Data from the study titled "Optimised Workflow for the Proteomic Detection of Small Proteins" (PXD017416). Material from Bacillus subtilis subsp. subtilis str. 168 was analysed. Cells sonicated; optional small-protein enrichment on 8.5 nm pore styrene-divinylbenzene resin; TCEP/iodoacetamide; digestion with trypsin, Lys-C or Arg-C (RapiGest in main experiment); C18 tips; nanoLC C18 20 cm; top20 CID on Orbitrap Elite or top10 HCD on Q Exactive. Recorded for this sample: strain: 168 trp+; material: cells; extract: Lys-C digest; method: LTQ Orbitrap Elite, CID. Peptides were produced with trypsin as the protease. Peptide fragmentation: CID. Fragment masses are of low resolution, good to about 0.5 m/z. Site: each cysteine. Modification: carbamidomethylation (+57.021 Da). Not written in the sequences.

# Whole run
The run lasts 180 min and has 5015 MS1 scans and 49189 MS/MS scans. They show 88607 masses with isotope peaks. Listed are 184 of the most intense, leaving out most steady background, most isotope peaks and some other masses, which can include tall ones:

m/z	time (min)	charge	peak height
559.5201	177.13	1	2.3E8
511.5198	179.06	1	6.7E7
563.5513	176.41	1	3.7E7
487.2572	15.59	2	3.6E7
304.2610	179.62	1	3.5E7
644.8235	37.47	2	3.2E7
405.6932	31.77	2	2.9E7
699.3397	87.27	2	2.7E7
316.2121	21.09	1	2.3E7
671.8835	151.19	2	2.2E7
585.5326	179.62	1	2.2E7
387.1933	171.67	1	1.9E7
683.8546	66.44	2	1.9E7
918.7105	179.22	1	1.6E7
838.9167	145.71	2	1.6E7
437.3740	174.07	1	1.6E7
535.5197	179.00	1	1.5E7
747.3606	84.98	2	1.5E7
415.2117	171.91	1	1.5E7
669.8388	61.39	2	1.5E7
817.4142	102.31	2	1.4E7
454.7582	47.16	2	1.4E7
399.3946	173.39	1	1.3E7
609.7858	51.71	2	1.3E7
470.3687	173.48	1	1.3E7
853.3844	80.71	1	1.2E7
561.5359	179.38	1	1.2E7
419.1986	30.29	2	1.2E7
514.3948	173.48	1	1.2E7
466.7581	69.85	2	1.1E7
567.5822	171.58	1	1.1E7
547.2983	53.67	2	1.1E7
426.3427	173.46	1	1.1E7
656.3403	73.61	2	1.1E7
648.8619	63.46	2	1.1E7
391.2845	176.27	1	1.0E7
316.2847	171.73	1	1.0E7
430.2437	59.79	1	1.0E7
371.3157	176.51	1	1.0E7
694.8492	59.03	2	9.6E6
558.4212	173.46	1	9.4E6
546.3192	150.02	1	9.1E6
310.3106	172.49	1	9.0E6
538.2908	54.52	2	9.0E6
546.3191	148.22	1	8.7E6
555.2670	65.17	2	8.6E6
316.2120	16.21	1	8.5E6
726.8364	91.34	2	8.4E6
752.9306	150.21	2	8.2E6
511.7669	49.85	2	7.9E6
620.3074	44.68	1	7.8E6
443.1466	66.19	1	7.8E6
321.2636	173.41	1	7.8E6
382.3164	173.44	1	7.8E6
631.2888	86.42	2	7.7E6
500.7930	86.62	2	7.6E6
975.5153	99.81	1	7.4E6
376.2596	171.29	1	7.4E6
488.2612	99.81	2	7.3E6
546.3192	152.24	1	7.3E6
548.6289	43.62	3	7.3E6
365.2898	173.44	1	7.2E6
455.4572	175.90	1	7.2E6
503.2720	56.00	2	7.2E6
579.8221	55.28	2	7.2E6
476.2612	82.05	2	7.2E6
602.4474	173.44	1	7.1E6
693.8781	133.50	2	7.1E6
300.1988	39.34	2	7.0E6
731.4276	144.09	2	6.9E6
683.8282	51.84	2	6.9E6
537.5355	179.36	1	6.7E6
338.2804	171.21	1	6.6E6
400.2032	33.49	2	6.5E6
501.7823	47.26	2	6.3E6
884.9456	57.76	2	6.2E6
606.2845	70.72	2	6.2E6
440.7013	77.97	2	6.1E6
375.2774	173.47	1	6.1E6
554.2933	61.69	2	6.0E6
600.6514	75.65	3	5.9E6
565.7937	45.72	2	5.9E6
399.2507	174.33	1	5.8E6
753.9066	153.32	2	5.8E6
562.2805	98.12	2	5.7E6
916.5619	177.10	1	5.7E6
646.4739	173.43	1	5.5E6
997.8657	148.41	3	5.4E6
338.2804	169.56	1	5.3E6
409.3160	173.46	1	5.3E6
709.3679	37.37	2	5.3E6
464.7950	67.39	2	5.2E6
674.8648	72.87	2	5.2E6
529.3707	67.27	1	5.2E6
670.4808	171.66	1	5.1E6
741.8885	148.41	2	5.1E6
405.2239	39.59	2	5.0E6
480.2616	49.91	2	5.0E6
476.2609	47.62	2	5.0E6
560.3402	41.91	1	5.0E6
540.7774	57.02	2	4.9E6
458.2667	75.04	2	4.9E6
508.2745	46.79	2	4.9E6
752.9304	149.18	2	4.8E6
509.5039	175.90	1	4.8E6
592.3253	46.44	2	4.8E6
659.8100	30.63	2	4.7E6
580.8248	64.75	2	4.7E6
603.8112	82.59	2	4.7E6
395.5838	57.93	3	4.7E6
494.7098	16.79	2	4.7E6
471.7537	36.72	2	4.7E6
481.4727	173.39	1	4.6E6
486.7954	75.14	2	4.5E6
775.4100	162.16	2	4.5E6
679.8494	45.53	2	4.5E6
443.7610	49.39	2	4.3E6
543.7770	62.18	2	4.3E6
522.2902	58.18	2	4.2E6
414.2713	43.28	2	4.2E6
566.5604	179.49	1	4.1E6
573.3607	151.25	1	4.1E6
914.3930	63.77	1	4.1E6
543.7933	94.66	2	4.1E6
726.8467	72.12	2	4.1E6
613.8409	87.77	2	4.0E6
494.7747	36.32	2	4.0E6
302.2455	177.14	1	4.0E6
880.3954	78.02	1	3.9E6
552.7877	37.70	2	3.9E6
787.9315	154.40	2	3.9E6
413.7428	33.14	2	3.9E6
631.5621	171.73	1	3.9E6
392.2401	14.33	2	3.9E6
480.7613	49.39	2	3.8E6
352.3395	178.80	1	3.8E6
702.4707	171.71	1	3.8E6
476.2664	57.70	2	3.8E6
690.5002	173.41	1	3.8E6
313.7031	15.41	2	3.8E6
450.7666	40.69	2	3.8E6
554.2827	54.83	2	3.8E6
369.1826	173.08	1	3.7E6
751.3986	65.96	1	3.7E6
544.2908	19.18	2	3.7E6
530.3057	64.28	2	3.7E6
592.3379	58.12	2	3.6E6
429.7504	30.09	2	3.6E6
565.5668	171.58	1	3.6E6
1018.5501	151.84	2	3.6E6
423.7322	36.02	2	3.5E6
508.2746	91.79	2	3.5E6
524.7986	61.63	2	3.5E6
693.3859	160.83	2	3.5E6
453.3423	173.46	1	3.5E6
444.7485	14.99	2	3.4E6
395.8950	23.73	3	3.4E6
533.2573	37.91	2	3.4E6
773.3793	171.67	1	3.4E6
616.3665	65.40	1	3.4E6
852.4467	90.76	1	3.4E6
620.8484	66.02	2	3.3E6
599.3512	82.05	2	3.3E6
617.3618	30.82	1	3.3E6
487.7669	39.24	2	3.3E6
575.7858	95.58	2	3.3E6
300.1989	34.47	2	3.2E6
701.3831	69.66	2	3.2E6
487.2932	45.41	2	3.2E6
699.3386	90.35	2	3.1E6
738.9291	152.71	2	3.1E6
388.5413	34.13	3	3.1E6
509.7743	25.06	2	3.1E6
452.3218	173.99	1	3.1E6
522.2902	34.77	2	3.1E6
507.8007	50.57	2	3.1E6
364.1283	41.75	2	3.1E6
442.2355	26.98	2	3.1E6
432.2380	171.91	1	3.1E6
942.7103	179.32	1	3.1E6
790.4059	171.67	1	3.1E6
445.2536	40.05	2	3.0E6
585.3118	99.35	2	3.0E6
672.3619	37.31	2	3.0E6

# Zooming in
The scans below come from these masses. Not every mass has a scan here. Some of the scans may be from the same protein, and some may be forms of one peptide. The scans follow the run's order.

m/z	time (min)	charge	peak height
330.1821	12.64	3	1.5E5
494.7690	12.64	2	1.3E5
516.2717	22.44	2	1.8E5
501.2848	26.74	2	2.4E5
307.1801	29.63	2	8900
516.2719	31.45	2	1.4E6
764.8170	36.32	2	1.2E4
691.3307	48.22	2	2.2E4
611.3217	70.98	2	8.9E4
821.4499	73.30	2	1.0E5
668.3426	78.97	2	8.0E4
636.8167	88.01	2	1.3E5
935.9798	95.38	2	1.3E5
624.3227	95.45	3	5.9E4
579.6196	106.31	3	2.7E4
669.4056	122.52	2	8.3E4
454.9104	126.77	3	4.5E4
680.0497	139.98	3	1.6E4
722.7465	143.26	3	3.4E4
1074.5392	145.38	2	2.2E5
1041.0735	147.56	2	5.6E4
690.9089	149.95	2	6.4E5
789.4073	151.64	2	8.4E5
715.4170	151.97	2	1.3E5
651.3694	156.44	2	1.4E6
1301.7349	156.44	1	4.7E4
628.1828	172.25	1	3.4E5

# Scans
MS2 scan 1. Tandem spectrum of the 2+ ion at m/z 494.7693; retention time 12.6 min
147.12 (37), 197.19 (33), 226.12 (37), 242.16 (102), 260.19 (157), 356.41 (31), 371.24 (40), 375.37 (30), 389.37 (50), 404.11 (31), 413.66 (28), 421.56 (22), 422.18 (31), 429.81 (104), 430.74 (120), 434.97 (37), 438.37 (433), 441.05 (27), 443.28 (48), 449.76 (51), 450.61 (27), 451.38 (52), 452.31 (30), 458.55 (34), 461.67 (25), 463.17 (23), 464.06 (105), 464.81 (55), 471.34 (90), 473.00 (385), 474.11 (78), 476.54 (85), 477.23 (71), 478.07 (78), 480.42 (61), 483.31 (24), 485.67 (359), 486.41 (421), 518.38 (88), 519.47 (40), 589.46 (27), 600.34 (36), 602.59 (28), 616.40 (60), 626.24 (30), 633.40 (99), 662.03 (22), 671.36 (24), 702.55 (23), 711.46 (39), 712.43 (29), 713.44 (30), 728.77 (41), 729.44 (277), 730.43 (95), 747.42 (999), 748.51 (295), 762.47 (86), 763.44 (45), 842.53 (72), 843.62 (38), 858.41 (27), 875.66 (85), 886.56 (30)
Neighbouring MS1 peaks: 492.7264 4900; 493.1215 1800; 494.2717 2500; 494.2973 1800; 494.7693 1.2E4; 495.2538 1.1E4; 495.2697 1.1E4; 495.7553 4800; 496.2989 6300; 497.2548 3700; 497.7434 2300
Peptide: IKNDEELK
Reliability: almost certain, 99%
Protein: Arginase (rocF, P39138)
Assignments:
- 147.12: y(1)
- 242.16: b(2)
- 260.19: y(2)
- 389.37: y(3)
- 438.37: y(7)++
- 471.34: b(4)
- 485.67: precursor-H2O++
- 518.38: y(4)
- 519.47: y(4) 13C
- 600.34: b(5)
- 616.40: y(5)-NH3
- 633.40: y(5)
- 711.46: b(6)-H2O
- 729.44: b(6)
- 747.42: y(6)
- 748.51: y(6) 13C
- 842.53: b(7)
- 843.62: b(7) 13C
- 875.66: y(7)

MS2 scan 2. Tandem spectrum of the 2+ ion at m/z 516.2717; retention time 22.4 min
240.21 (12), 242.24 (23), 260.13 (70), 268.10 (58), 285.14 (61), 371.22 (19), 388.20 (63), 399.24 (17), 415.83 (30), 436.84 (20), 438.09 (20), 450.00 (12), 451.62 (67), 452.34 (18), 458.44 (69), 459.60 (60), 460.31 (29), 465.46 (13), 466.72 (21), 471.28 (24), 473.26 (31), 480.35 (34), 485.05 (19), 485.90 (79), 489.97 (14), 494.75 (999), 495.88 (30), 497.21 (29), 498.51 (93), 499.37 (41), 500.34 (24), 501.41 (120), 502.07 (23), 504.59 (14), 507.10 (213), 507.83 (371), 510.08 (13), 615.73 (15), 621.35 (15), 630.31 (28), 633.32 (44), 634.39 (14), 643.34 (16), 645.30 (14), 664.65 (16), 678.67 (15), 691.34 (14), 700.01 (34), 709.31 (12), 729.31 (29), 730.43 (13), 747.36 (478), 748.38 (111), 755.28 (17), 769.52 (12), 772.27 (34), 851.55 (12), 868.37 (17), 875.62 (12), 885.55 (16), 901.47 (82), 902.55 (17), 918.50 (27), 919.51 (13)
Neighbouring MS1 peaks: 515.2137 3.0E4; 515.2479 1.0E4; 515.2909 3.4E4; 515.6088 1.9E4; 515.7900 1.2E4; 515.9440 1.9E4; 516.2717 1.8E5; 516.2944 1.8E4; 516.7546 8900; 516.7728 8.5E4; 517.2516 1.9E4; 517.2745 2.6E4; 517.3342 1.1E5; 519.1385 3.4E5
Relative to scan 1, this peptide measures about 43.00 Da heavier. Shared peaks include that scan's y(2), y(5) and y(6). Moved by the same mass: that scan's b(2) to 285.14, b(6) to 772.27, y(7) to 918.50.
Peptide: IK(+43.01)NDEELK
Reliability: more likely than not, 75%
Other contenders: (+43.01)-IKNDEELK (less likely, 15%)
Protein: Arginase (rocF, P39138)
Assignments for the first candidate:
- 242.24: y(2)-H2O
- 260.13: y(2)
- 268.10: b(2)-NH3
- 285.14: b(2)
- 497.21: b(4)-NH3
- 507.10: precursor-H2O++
- 633.32: y(5)
- 634.39: y(5) 13C
- 729.31: y(6)-H2O
- 730.43: y(6)-H2O 13C
- 747.36: y(6)
- 748.38: y(6) 13C
- 772.27: b(6)
- 901.47: y(7)-NH3
- 902.55: y(7)-NH3 13C
- 918.50: y(7)
- 919.51: y(7) 13C

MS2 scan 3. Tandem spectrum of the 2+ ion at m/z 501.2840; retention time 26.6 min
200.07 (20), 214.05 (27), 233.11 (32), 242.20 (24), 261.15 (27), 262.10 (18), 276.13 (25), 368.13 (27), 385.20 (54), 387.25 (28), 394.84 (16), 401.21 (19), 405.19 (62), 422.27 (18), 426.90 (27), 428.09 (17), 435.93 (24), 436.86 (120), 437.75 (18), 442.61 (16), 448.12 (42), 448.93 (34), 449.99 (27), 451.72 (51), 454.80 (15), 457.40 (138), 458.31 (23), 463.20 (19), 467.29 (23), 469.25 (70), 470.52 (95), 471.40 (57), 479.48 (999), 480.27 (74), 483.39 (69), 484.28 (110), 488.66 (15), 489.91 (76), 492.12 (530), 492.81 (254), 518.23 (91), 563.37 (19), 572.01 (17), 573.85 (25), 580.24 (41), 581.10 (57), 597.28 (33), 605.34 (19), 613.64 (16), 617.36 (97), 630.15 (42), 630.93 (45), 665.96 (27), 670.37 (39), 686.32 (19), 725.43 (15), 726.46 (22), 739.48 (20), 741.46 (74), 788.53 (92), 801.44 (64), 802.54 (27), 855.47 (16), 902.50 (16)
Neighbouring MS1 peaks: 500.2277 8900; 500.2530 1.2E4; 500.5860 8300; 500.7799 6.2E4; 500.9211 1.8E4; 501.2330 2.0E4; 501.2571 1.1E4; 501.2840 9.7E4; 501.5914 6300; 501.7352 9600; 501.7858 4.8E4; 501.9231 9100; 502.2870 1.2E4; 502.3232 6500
Peptide: VNK(+43.01)VIEEK
Reliability: highly likely, 90%
Protein: Arginase (rocF, P39138)
Assignments:
- 214.05: b(2)
- 276.13: y(2)
- 368.13: b(3)-NH3
- 385.20: b(3)
- 387.25: y(3)-H2O
- 405.19: y(3)
- 451.72: y(7)++
- 467.29: b(4)-NH3
- 484.28: b(4)
- 492.12: precursor-H2O++
- 518.23: y(4)
- 580.24: b(5)-NH3
- 597.28: b(5)
- 617.36: y(5)
- 726.46: b(6)
- 788.53: y(6)
- 855.47: b(7)

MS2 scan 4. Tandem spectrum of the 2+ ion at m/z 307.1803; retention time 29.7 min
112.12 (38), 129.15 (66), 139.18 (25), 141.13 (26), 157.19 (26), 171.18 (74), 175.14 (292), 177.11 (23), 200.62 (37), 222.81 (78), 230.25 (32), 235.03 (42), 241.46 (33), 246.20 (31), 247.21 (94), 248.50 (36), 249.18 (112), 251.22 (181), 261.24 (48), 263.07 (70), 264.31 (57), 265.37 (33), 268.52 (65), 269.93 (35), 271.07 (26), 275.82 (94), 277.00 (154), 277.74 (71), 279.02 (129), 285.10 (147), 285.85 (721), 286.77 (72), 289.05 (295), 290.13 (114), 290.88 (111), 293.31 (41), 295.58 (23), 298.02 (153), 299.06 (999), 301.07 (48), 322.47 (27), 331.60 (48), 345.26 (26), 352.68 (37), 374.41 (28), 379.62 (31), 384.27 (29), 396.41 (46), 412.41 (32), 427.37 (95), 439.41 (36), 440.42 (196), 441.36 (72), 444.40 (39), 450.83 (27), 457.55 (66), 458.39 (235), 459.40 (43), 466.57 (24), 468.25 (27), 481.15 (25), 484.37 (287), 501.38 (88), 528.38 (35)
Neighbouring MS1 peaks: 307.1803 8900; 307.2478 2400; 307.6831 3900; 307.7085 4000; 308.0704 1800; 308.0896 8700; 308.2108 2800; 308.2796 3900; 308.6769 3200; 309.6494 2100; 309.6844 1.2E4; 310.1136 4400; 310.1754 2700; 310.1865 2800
Peptide: unassigned

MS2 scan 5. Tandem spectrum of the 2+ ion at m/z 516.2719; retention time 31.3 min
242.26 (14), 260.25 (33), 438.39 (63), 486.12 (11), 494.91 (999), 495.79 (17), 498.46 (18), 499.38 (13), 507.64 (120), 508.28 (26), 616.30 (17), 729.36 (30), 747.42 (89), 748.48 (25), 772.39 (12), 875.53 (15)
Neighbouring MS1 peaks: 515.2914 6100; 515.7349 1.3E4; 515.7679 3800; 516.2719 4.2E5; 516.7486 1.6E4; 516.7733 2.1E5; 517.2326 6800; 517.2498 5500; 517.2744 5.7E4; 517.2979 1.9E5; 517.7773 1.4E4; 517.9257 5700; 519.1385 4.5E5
Peptide: (+43.01)-IKNDEELK
Reliability: about even, 40%
Protein: Arginase (rocF, P39138), if the peptide is right
Assignments:
- 242.26: y(2)-H2O
- 260.25: y(2)
- 438.39: y(7)++
- 507.64: precursor-H2O++
- 729.36: y(6)-H2O
- 747.42: y(6)
- 748.48: y(6) 13C
- 772.39: b(6)

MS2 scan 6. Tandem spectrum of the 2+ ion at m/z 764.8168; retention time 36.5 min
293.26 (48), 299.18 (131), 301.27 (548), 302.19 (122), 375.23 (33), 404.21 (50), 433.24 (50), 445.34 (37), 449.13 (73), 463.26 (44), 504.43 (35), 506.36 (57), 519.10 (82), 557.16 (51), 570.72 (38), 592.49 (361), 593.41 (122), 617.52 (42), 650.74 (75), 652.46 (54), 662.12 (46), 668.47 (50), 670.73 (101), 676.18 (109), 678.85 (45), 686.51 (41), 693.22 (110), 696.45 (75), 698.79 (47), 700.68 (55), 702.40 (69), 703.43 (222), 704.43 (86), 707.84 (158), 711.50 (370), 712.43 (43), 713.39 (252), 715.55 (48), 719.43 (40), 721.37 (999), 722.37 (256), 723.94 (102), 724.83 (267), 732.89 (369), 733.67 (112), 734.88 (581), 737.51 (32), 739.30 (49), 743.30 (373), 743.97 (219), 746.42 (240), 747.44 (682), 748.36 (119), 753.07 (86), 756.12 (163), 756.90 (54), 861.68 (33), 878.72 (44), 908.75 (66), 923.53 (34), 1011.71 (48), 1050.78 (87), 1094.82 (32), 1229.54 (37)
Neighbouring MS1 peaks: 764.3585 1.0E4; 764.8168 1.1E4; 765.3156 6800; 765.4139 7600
Peptide: not identified

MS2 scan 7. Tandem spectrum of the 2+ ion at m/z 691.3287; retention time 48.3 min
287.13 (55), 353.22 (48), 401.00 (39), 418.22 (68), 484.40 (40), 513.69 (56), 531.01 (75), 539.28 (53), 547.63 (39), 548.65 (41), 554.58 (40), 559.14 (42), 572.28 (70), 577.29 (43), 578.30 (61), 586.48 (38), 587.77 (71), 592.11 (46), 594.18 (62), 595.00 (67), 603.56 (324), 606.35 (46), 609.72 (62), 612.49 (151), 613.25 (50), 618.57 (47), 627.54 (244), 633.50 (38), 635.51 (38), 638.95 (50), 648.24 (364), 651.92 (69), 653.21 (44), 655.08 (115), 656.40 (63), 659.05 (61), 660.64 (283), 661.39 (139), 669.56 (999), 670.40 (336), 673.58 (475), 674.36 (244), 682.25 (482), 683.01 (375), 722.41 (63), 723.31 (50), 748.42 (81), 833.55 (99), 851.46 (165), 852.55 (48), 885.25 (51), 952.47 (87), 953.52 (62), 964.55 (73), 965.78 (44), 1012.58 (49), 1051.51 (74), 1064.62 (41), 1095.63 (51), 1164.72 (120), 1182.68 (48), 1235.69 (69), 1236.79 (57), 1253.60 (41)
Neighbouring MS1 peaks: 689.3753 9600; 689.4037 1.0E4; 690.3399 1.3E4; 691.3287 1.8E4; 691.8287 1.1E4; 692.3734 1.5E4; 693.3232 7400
Peptide: (+43.01)-DQMIEHTISHK
Reliability: more likely than not, 70%
Protein: DNA-directed RNA polymerase subunit omega (rpoZ, O35011), if the peptide is right
Assignments:
- 287.13: b(2)
- 401.00: b(3)-NH3
- 418.22: b(3)
- 484.40: y(4)
- 603.56: y(10)-H2O++
- 612.49: y(10)++
- 682.25: precursor-H2O++
- 722.41: y(6)
- 833.55: y(7)-H2O
- 851.46: y(7)
- 852.55: y(7) 13C
- 964.55: y(8)
- 1095.63: y(9)
- 1235.69: b(10)
- 1236.79: b(10) 13C

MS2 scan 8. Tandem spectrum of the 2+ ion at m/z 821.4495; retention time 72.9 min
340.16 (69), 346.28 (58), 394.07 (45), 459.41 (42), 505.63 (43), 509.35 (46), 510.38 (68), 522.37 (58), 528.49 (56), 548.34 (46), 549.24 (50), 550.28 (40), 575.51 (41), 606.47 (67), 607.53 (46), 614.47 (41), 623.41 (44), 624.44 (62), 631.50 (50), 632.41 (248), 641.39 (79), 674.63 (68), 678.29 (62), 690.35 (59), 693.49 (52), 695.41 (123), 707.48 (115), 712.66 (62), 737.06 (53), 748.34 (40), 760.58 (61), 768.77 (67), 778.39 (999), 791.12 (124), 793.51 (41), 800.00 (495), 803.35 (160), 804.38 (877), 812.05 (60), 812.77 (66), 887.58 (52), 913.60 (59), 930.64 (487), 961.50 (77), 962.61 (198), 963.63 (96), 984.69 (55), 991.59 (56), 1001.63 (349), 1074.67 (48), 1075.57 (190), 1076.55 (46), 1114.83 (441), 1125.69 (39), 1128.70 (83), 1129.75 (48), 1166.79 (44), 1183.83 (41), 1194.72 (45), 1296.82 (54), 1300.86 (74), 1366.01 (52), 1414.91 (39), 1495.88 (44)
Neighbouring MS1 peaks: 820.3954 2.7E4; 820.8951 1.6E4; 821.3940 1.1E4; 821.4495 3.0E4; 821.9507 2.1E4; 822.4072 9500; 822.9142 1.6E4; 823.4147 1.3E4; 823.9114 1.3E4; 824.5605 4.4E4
Peptide: NLNSVLAGNEK(+43.01)LAQK
Reliability: more likely than not, 80%
Protein: Arginase (rocF, P39138), if the peptide is right
Assignments:
- 346.28: y(3)
- 459.41: y(4)
- 510.38: b(5)-H2O
- 528.49: b(5)
- 623.41: b(6)-H2O
- 624.44: b(6)-NH3
- 641.39: b(6)
- 695.41: b(7)-NH3
- 712.66: b(7)
- 913.60: y(8)-NH3
- 930.64: y(8)
- 1001.63: y(9)
- 1114.83: y(10)
- 1166.79: b(11)-NH3
- 1183.83: b(11)
- 1296.82: b(12)
- 1300.86: y(12)
- 1414.91: y(13)
- 1495.88: b(14)

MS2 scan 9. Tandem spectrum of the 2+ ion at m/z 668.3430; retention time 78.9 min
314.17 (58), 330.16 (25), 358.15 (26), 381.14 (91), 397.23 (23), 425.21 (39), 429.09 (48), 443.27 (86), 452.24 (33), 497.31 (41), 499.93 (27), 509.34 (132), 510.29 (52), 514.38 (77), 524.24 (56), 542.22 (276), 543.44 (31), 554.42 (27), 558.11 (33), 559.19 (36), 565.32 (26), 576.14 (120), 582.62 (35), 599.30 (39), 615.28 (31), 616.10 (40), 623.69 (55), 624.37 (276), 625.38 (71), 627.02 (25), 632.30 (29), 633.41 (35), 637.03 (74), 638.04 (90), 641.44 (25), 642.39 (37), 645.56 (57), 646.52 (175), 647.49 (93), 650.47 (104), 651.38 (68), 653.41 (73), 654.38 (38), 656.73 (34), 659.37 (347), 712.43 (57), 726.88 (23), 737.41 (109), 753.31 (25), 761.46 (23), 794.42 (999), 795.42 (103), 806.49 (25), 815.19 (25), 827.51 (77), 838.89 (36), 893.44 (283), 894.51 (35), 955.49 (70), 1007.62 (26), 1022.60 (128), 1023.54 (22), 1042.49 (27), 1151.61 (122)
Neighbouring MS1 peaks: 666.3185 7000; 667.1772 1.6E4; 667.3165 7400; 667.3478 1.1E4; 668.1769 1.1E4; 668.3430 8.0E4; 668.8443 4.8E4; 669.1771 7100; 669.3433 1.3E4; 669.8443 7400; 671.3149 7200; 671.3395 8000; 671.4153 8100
Peptide: LAEEVGLDGASFK
Reliability: almost certain, 99%
Protein: Uncharacterized protein YwbO (ywbO, P39598)
Assignments:
- 314.17: b(3)
- 381.14: y(3)
- 425.21: b(4)-H2O
- 443.27: b(4)
- 452.24: y(4)
- 509.34: y(5)
- 510.29: y(5) 13C
- 514.38: a(5)
- 524.24: b(5)-H2O
- 542.22: b(5)
- 599.30: b(6)
- 624.37: y(6)
- 625.38: y(6) 13C
- 659.37: precursor-H2O++
- 712.43: b(7)
- 737.41: y(7)
- 794.42: y(8)
- 795.42: y(8) 13C
- 827.51: b(8)
- 893.44: y(9)
- 894.51: y(9) 13C
- 955.49: b(10)
- 1022.60: y(10)
- 1023.54: y(10) 13C
- 1042.49: b(11)
- 1151.61: y(11)

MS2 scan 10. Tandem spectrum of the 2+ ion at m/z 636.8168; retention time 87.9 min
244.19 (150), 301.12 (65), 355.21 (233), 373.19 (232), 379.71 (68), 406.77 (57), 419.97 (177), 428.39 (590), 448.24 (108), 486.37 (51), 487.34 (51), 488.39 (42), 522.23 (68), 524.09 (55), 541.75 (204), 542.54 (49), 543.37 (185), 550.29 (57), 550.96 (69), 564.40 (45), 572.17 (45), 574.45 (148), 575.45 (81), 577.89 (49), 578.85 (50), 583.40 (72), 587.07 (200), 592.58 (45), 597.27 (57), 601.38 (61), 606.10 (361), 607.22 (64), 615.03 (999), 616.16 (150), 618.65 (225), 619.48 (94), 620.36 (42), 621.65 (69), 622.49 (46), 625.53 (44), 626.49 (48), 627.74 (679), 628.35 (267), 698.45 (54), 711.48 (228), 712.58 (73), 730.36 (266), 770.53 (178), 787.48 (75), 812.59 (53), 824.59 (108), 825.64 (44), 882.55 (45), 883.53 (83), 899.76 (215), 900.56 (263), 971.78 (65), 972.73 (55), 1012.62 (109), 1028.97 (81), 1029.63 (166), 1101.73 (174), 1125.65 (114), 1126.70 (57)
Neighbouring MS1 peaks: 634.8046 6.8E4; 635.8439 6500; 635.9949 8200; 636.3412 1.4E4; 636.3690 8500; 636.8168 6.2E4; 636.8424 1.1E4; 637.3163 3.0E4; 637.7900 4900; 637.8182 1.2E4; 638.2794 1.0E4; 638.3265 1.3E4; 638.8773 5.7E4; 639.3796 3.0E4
Peptide: (+43.01)-QAMENLGIEPK
Reliability: highly likely, 90%
Protein: Peptidase T (pepT, P55179)
Assignments:
- 244.19: y(2)
- 355.21: y(3)-H2O
- 373.19: y(3)
- 543.37: y(5)
- 627.74: precursor-H2O++
- 730.36: b(6)
- 770.53: y(7)
- 787.48: b(7)
- 883.53: b(8)-NH3
- 899.76: y(8)
- 900.56: b(8)
- 1012.62: b(9)-NH3 or y(9)-H2O
- 1029.63: b(9)
- 1101.73: y(10)

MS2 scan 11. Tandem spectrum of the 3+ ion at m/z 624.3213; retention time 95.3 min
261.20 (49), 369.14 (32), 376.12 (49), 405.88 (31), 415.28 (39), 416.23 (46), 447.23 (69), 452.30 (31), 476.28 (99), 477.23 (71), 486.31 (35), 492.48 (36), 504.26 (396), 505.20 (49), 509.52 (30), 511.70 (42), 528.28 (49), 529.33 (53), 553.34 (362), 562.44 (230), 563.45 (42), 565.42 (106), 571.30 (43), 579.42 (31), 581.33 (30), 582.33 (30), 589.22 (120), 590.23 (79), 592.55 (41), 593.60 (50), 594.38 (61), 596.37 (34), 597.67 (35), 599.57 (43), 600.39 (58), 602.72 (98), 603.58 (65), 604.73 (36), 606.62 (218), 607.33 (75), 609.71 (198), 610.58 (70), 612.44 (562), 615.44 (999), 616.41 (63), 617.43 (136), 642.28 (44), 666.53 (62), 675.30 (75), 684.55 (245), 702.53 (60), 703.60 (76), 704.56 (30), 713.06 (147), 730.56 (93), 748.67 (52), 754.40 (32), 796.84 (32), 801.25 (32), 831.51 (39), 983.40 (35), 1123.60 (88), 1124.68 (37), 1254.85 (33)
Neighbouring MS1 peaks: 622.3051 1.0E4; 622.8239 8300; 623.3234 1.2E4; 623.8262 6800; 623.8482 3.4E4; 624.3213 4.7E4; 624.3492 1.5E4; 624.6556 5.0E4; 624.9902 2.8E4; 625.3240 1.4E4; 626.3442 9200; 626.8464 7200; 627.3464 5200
Peptide: (+43.01)-GHTLITTDGTTLLGADNK
Reliability: more likely than not, 75%
Protein: Peptidase T (pepT, P55179), if the peptide is right
Assignments:
- 261.20: y(2)
- 447.23: y(4)
- 452.30: b(4)
- 504.26: y(5)
- 505.20: y(5) 13C
- 562.44: b(11)-H2O++
- 565.42: b(5)
- 600.39: y(6)-NH3
- 617.43: y(6)
- 666.53: b(6)
- 684.55: b(13)++
- 713.06: b(14)++
- 730.56: y(7)
- 748.67: b(15)++
- 831.51: y(8)
- 1123.60: b(11)-H2O
- 1124.68: b(11)-H2O 13C
- 1254.85: b(12)

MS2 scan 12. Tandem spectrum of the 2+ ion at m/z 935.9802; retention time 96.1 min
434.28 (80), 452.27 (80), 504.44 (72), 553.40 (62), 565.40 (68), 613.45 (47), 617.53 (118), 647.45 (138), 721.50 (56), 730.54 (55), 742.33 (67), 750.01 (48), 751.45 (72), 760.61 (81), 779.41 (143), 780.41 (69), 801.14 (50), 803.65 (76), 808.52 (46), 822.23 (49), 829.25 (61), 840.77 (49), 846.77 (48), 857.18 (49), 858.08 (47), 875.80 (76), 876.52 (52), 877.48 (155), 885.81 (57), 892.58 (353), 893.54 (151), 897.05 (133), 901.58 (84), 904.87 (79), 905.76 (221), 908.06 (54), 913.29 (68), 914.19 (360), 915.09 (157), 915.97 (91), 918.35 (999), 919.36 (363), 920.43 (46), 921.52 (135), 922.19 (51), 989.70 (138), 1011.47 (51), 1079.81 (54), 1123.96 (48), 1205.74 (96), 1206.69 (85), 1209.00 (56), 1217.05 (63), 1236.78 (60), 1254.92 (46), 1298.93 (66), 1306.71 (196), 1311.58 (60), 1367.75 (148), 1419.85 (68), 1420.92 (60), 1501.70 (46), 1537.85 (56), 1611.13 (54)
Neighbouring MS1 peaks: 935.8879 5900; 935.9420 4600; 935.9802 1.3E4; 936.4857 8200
Peptide: (+43.01)-GHTLITTDGTTLLGADNK
Reliability: more likely than not, 80%
Protein: Peptidase T (pepT, P55179), if the peptide is right
Assignments:
- 434.28: b(4)-H2O
- 452.27: b(4)
- 504.44: y(5)
- 565.40: b(5)
- 617.53: y(6)
- 730.54: y(7)
- 921.52: b(9)-H2O
- 989.70: y(10)
- 1205.74: y(12)
- 1206.69: y(12) 13C
- 1236.78: b(12)-H2O
- 1306.71: y(13)
- 1367.75: b(13)
- 1419.85: y(14)
- 1420.92: y(14) 13C

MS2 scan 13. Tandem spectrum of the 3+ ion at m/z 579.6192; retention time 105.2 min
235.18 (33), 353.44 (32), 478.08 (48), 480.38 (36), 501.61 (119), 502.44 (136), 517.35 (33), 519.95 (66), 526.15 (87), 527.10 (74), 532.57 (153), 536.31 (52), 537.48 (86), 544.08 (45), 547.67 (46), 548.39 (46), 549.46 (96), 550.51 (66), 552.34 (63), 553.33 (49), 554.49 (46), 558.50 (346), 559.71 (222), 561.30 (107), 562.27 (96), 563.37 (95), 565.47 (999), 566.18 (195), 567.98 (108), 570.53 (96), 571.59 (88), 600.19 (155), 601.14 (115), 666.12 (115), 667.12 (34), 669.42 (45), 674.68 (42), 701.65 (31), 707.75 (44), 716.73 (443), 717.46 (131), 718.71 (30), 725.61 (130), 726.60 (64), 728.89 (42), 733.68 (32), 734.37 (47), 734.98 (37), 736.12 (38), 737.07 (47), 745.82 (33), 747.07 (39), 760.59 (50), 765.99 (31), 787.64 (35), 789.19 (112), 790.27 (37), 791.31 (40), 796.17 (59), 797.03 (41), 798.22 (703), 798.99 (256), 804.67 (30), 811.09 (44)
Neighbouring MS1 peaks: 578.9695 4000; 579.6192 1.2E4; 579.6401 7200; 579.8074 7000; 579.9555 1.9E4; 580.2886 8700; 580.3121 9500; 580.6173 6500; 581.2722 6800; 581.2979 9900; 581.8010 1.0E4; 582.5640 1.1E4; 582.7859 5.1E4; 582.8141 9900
Peptide: (+43.01)-VYTMHEIDRLGMTK
Reliability: highly likely, 85%
Protein: Arginase (rocF, P39138)
Assignments:
- 549.46: y(5)
- 600.19: y(10)++
- 666.12: y(11)++
- 716.73: y(12)++
- 798.22: y(13)++

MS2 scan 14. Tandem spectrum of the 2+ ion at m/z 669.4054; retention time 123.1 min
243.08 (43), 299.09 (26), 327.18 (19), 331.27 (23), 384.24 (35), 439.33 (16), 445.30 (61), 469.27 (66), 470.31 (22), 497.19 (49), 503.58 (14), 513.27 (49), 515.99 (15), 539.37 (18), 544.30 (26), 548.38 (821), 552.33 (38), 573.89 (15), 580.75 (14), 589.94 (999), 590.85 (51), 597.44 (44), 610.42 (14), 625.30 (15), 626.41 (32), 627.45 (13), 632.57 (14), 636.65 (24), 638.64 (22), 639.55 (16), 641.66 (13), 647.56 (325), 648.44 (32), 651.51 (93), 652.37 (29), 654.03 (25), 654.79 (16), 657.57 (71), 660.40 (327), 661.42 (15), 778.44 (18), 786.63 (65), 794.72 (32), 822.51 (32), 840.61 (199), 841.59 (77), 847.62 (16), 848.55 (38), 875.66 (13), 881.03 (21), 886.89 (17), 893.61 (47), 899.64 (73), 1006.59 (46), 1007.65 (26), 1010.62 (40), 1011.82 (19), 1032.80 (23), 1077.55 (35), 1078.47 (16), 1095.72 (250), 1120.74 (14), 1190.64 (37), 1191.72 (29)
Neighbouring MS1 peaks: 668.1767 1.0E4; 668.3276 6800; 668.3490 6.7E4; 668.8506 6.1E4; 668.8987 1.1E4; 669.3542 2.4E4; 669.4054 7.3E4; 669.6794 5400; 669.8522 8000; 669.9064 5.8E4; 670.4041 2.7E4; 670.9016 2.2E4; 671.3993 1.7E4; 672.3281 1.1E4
Peptide: IEPVIEIVNIAK
Reliability: almost certain, 99%
Protein: Peptidase T (pepT, P55179)
Assignments:
- 243.08: b(2)
- 331.27: y(3)
- 445.30: y(4)
- 544.30: y(5)
- 548.38: y(10)++
- 552.33: b(5)
- 657.57: y(6)
- 660.40: precursor-H2O++
- 786.63: y(7)
- 893.61: b(8)
- 899.64: y(8)
- 1095.72: y(10)

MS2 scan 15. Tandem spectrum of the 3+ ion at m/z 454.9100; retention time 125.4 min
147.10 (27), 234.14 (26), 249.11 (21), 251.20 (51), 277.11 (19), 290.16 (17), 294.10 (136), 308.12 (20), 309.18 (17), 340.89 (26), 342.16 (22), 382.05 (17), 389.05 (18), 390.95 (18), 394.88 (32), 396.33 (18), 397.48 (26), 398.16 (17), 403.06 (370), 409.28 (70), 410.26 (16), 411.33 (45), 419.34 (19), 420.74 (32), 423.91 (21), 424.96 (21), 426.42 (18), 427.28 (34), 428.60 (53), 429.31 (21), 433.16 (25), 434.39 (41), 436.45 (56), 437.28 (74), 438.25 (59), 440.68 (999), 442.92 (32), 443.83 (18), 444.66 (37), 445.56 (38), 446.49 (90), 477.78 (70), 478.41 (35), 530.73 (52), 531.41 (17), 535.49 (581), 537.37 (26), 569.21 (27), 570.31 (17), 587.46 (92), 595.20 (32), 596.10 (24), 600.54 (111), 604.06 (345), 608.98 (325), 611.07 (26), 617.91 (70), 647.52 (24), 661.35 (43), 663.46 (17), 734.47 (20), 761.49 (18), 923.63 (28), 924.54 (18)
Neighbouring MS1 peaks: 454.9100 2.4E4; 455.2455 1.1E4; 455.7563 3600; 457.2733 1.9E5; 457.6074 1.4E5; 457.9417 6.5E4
Peptide: (+43.01)-LHYIIRDFDK
Reliability: highly likely, 85%
Protein: Peptidase T (pepT, P55179)
Assignments:
- 147.10: y(1)
- 294.10: b(2)
- 340.89: y(5)++
- 342.16: b(5)++
- 403.06: y(9)+++
- 409.28: y(3)
- 410.26: y(3) 13C
- 429.31: a(3)
- 477.78: b(7)++
- 535.49: y(8)++
- 604.06: y(9)++
- 608.98: b(9)++

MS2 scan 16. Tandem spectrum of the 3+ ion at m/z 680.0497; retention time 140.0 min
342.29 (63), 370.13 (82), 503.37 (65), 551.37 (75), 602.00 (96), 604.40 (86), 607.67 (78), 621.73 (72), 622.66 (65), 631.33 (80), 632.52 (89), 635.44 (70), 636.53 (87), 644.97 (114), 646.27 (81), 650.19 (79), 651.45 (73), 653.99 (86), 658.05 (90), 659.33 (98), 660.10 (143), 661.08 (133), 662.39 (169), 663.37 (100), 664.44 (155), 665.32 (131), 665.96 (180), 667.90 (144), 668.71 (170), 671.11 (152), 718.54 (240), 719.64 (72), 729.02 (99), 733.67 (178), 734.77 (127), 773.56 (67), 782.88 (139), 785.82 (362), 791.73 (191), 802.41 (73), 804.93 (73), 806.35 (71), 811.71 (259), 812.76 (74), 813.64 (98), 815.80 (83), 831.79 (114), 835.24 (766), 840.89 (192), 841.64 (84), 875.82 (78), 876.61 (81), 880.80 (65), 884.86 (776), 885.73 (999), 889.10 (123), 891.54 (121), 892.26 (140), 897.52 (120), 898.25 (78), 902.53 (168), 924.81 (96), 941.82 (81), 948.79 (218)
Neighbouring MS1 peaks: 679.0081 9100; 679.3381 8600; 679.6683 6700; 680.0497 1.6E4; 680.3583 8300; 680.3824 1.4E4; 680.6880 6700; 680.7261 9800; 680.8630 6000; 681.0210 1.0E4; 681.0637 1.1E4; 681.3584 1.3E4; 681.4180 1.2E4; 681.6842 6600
Peptide: FPLVLGGDHSIAIGTLAGTAK
Reliability: highly likely, 90%
Protein: Arginase (rocF, P39138)
Assignments:
- 503.37: b(10)-H2O++
- 604.40: b(12)++
- 718.54: y(8)
- 719.64: y(8) 13C
- 791.73: y(17)++
- 840.89: y(18)++
- 897.52: y(19)++
- 902.53: y(10)

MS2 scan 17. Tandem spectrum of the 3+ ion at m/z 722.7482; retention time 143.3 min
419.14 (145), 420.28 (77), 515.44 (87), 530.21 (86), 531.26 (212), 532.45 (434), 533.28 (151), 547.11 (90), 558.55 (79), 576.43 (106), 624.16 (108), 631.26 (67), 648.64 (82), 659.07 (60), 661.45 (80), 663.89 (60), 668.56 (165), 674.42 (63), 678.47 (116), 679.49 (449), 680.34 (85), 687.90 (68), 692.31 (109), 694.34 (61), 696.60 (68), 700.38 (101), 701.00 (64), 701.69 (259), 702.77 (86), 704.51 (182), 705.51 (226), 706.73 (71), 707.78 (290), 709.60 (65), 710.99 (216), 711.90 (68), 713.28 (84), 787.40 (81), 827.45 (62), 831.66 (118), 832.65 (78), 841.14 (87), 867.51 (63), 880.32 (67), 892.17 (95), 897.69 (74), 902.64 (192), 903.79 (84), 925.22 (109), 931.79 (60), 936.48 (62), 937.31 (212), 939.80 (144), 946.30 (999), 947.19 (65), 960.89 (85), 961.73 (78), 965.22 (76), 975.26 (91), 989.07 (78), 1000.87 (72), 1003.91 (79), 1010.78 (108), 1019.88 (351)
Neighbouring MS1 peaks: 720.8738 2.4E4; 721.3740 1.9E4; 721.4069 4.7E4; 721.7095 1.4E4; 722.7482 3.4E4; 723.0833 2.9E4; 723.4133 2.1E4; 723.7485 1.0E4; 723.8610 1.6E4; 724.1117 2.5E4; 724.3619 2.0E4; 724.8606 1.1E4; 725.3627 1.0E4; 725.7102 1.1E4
Against scan 16, this peptide measures about 128.10 Da heavier. Shared peaks include that scan's y(10), y(18)++ and y(19)++. Shifted by that mass, divided by the ion's charge: that scan's b(12)++ to 668.56 (b(13)++ here).
Peptide: KFPLVLGGDHSIAIGTLAGTAK
Reliability: almost certain, 99%
Protein: Arginase (rocF, P39138)
Assignments:
- 576.43: b(11)++
- 661.45: y(7)
- 668.56: b(13)++
- 700.38: y(8)-H2O
- 831.66: y(9)
- 832.65: y(9) 13C
- 841.14: y(18)++
- 897.69: y(19)++
- 902.64: y(10)
- 903.79: y(10) 13C
- 946.30: y(20)++
- 975.26: b(20)++
- 1010.78: b(21)++ or y(21)-H2O++
- 1019.88: y(21)++

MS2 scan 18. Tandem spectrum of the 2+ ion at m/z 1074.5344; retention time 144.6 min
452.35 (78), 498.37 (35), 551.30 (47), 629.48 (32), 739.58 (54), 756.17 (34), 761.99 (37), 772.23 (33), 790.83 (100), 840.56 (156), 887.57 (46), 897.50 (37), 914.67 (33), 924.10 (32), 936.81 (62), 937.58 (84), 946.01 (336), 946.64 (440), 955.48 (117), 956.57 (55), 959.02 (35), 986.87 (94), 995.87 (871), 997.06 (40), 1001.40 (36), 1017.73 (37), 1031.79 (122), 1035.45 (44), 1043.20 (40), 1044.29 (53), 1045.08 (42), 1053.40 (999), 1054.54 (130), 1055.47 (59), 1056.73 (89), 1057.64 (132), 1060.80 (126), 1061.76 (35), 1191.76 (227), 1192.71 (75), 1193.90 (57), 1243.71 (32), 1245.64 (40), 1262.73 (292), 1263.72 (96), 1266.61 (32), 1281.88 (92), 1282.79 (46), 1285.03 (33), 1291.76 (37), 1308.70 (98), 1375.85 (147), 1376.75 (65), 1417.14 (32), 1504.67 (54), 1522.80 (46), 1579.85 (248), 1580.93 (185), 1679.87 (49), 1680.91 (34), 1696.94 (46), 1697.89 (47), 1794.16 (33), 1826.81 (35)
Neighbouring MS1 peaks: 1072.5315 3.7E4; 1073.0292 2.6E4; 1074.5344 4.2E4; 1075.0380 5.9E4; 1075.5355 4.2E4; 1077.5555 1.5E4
Peptide: (+43.01)-DVPTIGFLAHVDTATDFTGK
Reliability: more likely than not, 80%
Protein: Peptidase T (pepT, P55179), if the peptide is right
Assignments:
- 452.35: y(4)
- 551.30: b(5)-H2O
- 739.58: y(7)
- 761.99: y(14)++
- 790.83: y(15)++
- 840.56: y(8)
- 897.50: y(17)++
- 946.01: y(18)++
- 955.48: y(9)
- 956.57: y(9) 13C
- 986.87: y(19)-H2O++
- 995.87: y(19)++
- 1191.76: y(11)
- 1192.71: y(11) 13C
- 1245.64: y(12)-NH3
- 1262.73: y(12)
- 1263.72: y(12) 13C
- 1291.76: b(12)-NH3
- 1308.70: b(12)
- 1375.85: y(13)
- 1376.75: y(13) 13C
- 1522.80: y(14)
- 1579.85: y(15)
- 1580.93: y(15) 13C
- 1679.87: b(16)-NH3
- 1680.91: b(16)-NH3 13C
- 1696.94: b(16)
- 1697.89: b(16) 13C

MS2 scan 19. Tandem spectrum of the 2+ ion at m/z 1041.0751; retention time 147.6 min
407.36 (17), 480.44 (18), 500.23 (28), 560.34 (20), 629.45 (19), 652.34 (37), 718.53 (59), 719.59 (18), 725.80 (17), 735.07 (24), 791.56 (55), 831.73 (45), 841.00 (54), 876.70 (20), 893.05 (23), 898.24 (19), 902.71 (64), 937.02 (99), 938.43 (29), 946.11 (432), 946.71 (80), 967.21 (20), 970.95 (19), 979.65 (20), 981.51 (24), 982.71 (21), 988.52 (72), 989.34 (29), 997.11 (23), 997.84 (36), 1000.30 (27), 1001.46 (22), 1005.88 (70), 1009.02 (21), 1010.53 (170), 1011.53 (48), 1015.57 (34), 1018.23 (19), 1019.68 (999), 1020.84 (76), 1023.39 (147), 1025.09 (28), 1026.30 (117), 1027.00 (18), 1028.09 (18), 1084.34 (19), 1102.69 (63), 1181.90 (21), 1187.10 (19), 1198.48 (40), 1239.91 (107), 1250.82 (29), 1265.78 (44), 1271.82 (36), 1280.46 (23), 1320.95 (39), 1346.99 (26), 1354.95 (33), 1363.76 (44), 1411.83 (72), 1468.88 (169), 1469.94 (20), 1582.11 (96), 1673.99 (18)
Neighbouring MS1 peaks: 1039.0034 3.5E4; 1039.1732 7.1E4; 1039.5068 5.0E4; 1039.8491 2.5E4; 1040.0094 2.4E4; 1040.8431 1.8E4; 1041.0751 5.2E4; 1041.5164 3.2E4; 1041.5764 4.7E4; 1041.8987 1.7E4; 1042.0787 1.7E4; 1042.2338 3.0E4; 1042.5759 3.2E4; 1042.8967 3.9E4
Compared with scan 16, this peptide measures about 43.01 Da heavier. Shared peaks include that scan's y(8), y(10), y(17)++ and y(18)++.
Peptide: (+43.01)-FPLVLGGDHSIAIGTLAGTAK
Reliability: highly likely, 85%
Protein: Arginase (rocF, P39138)
Assignments:
- 718.53: y(8)
- 719.59: y(8) 13C
- 735.07: y(16)++
- 791.56: y(17)++
- 831.73: y(9)
- 841.00: y(18)++
- 902.71: y(10)
- 937.02: y(20)-H2O++
- 946.11: y(20)++
- 979.65: b(9)
- 997.84: y(11)-H2O
- 1102.69: y(12)
- 1239.91: y(13)
- 1250.82: b(12)
- 1354.95: y(14)
- 1363.76: b(13)
- 1411.83: y(15)
- 1468.88: y(16)
- 1469.94: y(16) 13C
- 1582.11: y(17)

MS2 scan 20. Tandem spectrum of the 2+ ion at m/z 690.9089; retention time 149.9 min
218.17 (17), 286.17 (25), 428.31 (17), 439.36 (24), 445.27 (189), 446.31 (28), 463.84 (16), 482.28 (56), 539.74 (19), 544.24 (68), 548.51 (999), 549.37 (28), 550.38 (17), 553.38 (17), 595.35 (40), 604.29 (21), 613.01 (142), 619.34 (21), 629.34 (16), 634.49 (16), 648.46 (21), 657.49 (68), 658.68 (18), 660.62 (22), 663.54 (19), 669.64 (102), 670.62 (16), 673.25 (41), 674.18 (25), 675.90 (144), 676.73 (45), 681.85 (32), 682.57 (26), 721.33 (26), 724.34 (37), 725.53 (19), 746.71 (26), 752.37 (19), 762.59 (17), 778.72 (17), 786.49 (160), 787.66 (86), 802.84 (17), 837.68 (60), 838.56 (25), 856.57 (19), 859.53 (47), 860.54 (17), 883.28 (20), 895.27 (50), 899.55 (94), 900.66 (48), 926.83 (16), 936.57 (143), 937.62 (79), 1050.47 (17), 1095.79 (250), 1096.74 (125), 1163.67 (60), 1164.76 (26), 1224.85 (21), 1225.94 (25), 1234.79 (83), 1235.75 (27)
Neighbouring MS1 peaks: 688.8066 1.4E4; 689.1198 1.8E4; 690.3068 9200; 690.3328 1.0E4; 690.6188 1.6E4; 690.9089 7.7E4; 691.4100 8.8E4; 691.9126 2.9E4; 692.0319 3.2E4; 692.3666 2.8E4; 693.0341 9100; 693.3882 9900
Against scan 14, the neutral mass is about 43.01 Da heavier. The peaks in common include scan 14's y(4), y(5), y(6), y(7), y(8), y(10) and y(10)++. Moved by the same mass: that scan's b(2) to 286.17, b(5) to 595.35, b(8) to 936.57.
Peptide: (+43.01)-IEPVIEIVNIAK
Reliability: highly likely, 90%
Protein: Peptidase T (pepT, P55179)
Assignments:
- 218.17: y(2)
- 286.17: b(2)
- 445.27: y(4)
- 446.31: y(4) 13C
- 482.28: b(4)
- 544.24: y(5)
- 548.51: y(10)++
- 595.35: b(5)
- 613.01: y(11)++
- 657.49: y(6)
- 658.68: y(6) 13C
- 724.34: b(6)
- 725.53: b(6) 13C
- 786.49: y(7)
- 787.66: y(7) 13C
- 899.55: y(8)
- 900.66: y(8) 13C
- 936.57: b(8)
- 937.62: b(8) 13C
- 1095.79: y(10)
- 1096.74: y(10) 13C
- 1163.67: b(10)
- 1164.76: b(10) 13C
- 1224.85: y(11)
- 1234.79: b(11)
- 1235.75: b(11) 13C

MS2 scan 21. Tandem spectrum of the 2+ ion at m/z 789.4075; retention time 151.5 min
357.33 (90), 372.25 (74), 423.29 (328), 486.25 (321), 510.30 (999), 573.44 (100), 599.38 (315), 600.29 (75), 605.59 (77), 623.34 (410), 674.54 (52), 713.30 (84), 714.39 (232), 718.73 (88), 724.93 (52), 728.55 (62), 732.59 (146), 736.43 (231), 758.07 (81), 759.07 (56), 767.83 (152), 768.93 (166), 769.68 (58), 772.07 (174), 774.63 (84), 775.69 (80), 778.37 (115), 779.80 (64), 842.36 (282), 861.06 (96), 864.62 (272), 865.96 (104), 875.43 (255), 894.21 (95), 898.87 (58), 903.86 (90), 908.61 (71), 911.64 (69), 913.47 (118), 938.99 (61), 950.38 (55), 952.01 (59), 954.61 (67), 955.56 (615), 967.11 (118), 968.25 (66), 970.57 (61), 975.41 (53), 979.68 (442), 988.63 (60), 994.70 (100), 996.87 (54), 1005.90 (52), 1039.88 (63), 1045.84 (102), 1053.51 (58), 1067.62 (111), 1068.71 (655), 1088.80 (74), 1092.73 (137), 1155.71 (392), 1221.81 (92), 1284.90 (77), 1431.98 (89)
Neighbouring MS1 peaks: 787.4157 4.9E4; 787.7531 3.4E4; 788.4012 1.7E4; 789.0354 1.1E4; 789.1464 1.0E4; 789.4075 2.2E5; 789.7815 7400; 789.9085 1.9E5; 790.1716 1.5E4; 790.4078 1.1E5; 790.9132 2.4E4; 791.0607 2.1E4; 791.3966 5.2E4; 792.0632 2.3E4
Peptide: (+43.01)-ALEEIDAGLLSFEK
Reliability: highly likely, 90%
Protein: DNA-directed RNA polymerase subunit omega (rpoZ, O35011)
Assignments:
- 357.33: b(3)
- 423.29: y(3)
- 486.25: b(4)
- 510.30: y(4)
- 599.38: b(5)
- 600.29: b(5) 13C
- 623.34: y(5)
- 714.39: b(6)
- 732.59: y(13)++
- 736.43: y(6)
- 842.36: b(8)
- 864.62: y(8)
- 955.56: b(9)
- 979.68: y(9)
- 1068.71: b(10)
- 1092.73: y(10)
- 1155.71: b(11)
- 1221.81: y(11)
- 1284.90: b(12)-H2O
- 1431.98: b(13)

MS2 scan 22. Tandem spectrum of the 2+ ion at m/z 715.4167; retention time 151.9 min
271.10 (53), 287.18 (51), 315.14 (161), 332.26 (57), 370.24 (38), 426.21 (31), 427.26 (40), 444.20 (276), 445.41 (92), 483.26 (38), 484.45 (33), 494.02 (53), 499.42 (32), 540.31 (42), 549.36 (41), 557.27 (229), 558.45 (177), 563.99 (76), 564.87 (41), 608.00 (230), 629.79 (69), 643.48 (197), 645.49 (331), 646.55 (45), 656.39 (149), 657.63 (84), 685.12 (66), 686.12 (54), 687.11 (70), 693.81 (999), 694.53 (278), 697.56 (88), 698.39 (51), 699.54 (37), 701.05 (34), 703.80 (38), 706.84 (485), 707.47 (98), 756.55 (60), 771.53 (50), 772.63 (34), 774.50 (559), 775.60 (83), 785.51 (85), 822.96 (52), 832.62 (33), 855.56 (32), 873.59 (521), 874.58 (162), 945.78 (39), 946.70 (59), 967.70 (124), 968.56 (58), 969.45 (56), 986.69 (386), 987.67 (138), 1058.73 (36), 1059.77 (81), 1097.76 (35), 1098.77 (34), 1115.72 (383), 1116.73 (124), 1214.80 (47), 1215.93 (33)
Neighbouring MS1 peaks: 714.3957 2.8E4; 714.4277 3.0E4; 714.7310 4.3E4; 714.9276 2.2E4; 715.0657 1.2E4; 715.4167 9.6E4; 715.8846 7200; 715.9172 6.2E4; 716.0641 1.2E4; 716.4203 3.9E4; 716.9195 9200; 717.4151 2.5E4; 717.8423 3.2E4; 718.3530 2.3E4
Peptide: (+43.01)-TAVELVESLLGKK
Reliability: highly likely, 90%
Protein: Arginase (rocF, P39138)
Assignments:
- 287.18: a(3)
- 315.14: b(3)
- 332.26: y(3)
- 426.21: b(4)-H2O
- 444.20: b(4)
- 445.41: y(4)
- 494.02: y(9)++
- 557.27: b(5)
- 558.45: y(5)
- 608.00: y(11)++
- 643.48: y(12)++
- 645.49: y(6)
- 646.55: y(6) 13C
- 656.39: b(6)
- 706.84: precursor-H2O++
- 756.55: y(7)-H2O
- 774.50: y(7)
- 775.60: y(7) 13C
- 785.51: b(7)
- 855.56: y(8)-H2O
- 873.59: y(8)
- 874.58: y(8) 13C
- 967.70: b(9)-H2O
- 968.56: b(9)-H2O 13C
- 986.69: y(9)
- 987.67: y(9) 13C
- 1097.76: y(10)-H2O
- 1115.72: y(10)
- 1116.73: y(10) 13C
- 1214.80: y(11)
- 1215.93: y(11) 13C

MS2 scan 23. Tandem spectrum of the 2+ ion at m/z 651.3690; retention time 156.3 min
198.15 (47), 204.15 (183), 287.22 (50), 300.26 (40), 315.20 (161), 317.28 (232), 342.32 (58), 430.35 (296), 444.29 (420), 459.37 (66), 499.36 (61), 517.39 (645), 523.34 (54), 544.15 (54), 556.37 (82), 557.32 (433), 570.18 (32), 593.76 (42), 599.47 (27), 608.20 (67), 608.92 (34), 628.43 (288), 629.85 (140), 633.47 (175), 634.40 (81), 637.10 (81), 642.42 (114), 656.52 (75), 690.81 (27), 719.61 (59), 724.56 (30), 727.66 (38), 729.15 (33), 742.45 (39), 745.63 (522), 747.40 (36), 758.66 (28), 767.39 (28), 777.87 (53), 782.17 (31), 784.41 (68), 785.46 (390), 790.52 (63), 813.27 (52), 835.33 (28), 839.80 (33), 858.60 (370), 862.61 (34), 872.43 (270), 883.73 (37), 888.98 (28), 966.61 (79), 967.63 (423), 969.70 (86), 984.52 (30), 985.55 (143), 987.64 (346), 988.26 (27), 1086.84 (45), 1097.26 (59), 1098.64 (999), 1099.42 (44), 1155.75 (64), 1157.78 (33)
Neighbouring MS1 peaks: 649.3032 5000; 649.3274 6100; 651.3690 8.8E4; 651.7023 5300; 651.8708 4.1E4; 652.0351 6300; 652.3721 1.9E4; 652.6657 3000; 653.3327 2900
Against scan 22, this peptide measures about 128.10 Da lighter. Shared peaks include scan 22's b(3), b(4), b(5), b(6) and b(7). Shifted by that mass: scan 22's y(3) to 204.15 (y(2) here), y(4) to 317.28 (y(3) here), y(5) to 430.35 (y(4) here), y(6) to 517.39 (y(5) here), y(8) to 745.63 (y(7) here).
Peptide: (+43.01)-TAVELVESLLGK
Reliability: highly likely, 90%
Protein: Arginase (rocF, P39138)
Assignments:
- 198.15: b(2)-H2O
- 204.15: y(2)
- 287.22: a(3)
- 300.26: y(3)-NH3
- 315.20: b(3)
- 317.28: y(3)
- 430.35: y(4)
- 444.29: b(4)
- 499.36: y(5)-H2O
- 517.39: y(5)
- 557.32: b(5)
- 628.43: y(6)-H2O or a(6)
- 642.42: precursor-H2O++
- 656.52: b(6)
- 745.63: y(7)
- 767.39: b(7)-H2O
- 785.46: b(7)
- 858.60: y(8)
- 872.43: b(8)
- 967.63: b(9)-H2O
- 969.70: y(9)-H2O
- 985.55: b(9)
- 987.64: y(9)
- 1086.84: y(10)
- 1098.64: b(10)
- 1155.75: b(11)
- 1157.78: y(11)

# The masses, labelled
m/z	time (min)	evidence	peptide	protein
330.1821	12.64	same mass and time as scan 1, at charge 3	IKNDEELK	rocF
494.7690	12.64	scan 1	IKNDEELK	rocF
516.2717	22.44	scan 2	IK(+43.01)NDEELK (site uncertain)	rocF
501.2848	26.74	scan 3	VNK(+43.01)VIEEK	rocF
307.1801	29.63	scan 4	unknown	-
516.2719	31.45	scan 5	(+43.01)-IKNDEELK (only a guess)	rocF, if the peptide is right
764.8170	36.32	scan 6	unknown	-
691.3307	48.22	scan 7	(+43.01)-DQMIEHTISHK (uncertain)	rpoZ, if the peptide is right
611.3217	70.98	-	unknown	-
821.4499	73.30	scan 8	NLNSVLAGNEK(+43.01)LAQK (uncertain)	rocF, if the peptide is right
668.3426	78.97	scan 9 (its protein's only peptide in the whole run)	LAEEVGLDGASFK	ywbO (rests on one peptide)
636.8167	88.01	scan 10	(+43.01)-QAMENLGIEPK	pepT
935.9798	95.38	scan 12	(+43.01)-GHTLITTDGTTLLGADNK (uncertain)	pepT, if the peptide is right
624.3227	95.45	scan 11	(+43.01)-GHTLITTDGTTLLGADNK (uncertain)	pepT, if the peptide is right
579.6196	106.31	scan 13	(+43.01)-VYTMHEIDRLGMTK	rocF
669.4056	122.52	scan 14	IEPVIEIVNIAK	pepT
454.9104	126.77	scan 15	(+43.01)-LHYIIRDFDK	pepT
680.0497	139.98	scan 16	FPLVLGGDHSIAIGTLAGTAK	rocF
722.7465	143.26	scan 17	KFPLVLGGDHSIAIGTLAGTAK	rocF
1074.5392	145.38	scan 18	(+43.01)-DVPTIGFLAHVDTATDFTGK (uncertain)	pepT, if the peptide is right
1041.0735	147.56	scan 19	(+43.01)-FPLVLGGDHSIAIGTLAGTAK	rocF
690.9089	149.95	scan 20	(+43.01)-IEPVIEIVNIAK	pepT
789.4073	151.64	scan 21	(+43.01)-ALEEIDAGLLSFEK	rpoZ
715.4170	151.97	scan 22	(+43.01)-TAVELVESLLGKK	rocF
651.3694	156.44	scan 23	(+43.01)-TAVELVESLLGK	rocF
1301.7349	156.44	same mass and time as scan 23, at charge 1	(+43.01)-TAVELVESLLGK	rocF
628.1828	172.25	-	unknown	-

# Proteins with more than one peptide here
- Scans 1, 2, 3, 13, 16, 17, 19, 22 and 23: 7 peptides of Arginase (rocF, P39138). These scans cover residues 57-64, 80-109, 190-203 and 282-294 of its 296 residues. Scans 5 and 8 may belong here too.
- Scans 10, 14, 15 and 20: 3 peptides of Peptidase T (pepT, P55179). These scans cover residues 278-287 and 328-350 of its 410 residues. Scans 11, 12 and 18 may belong here too.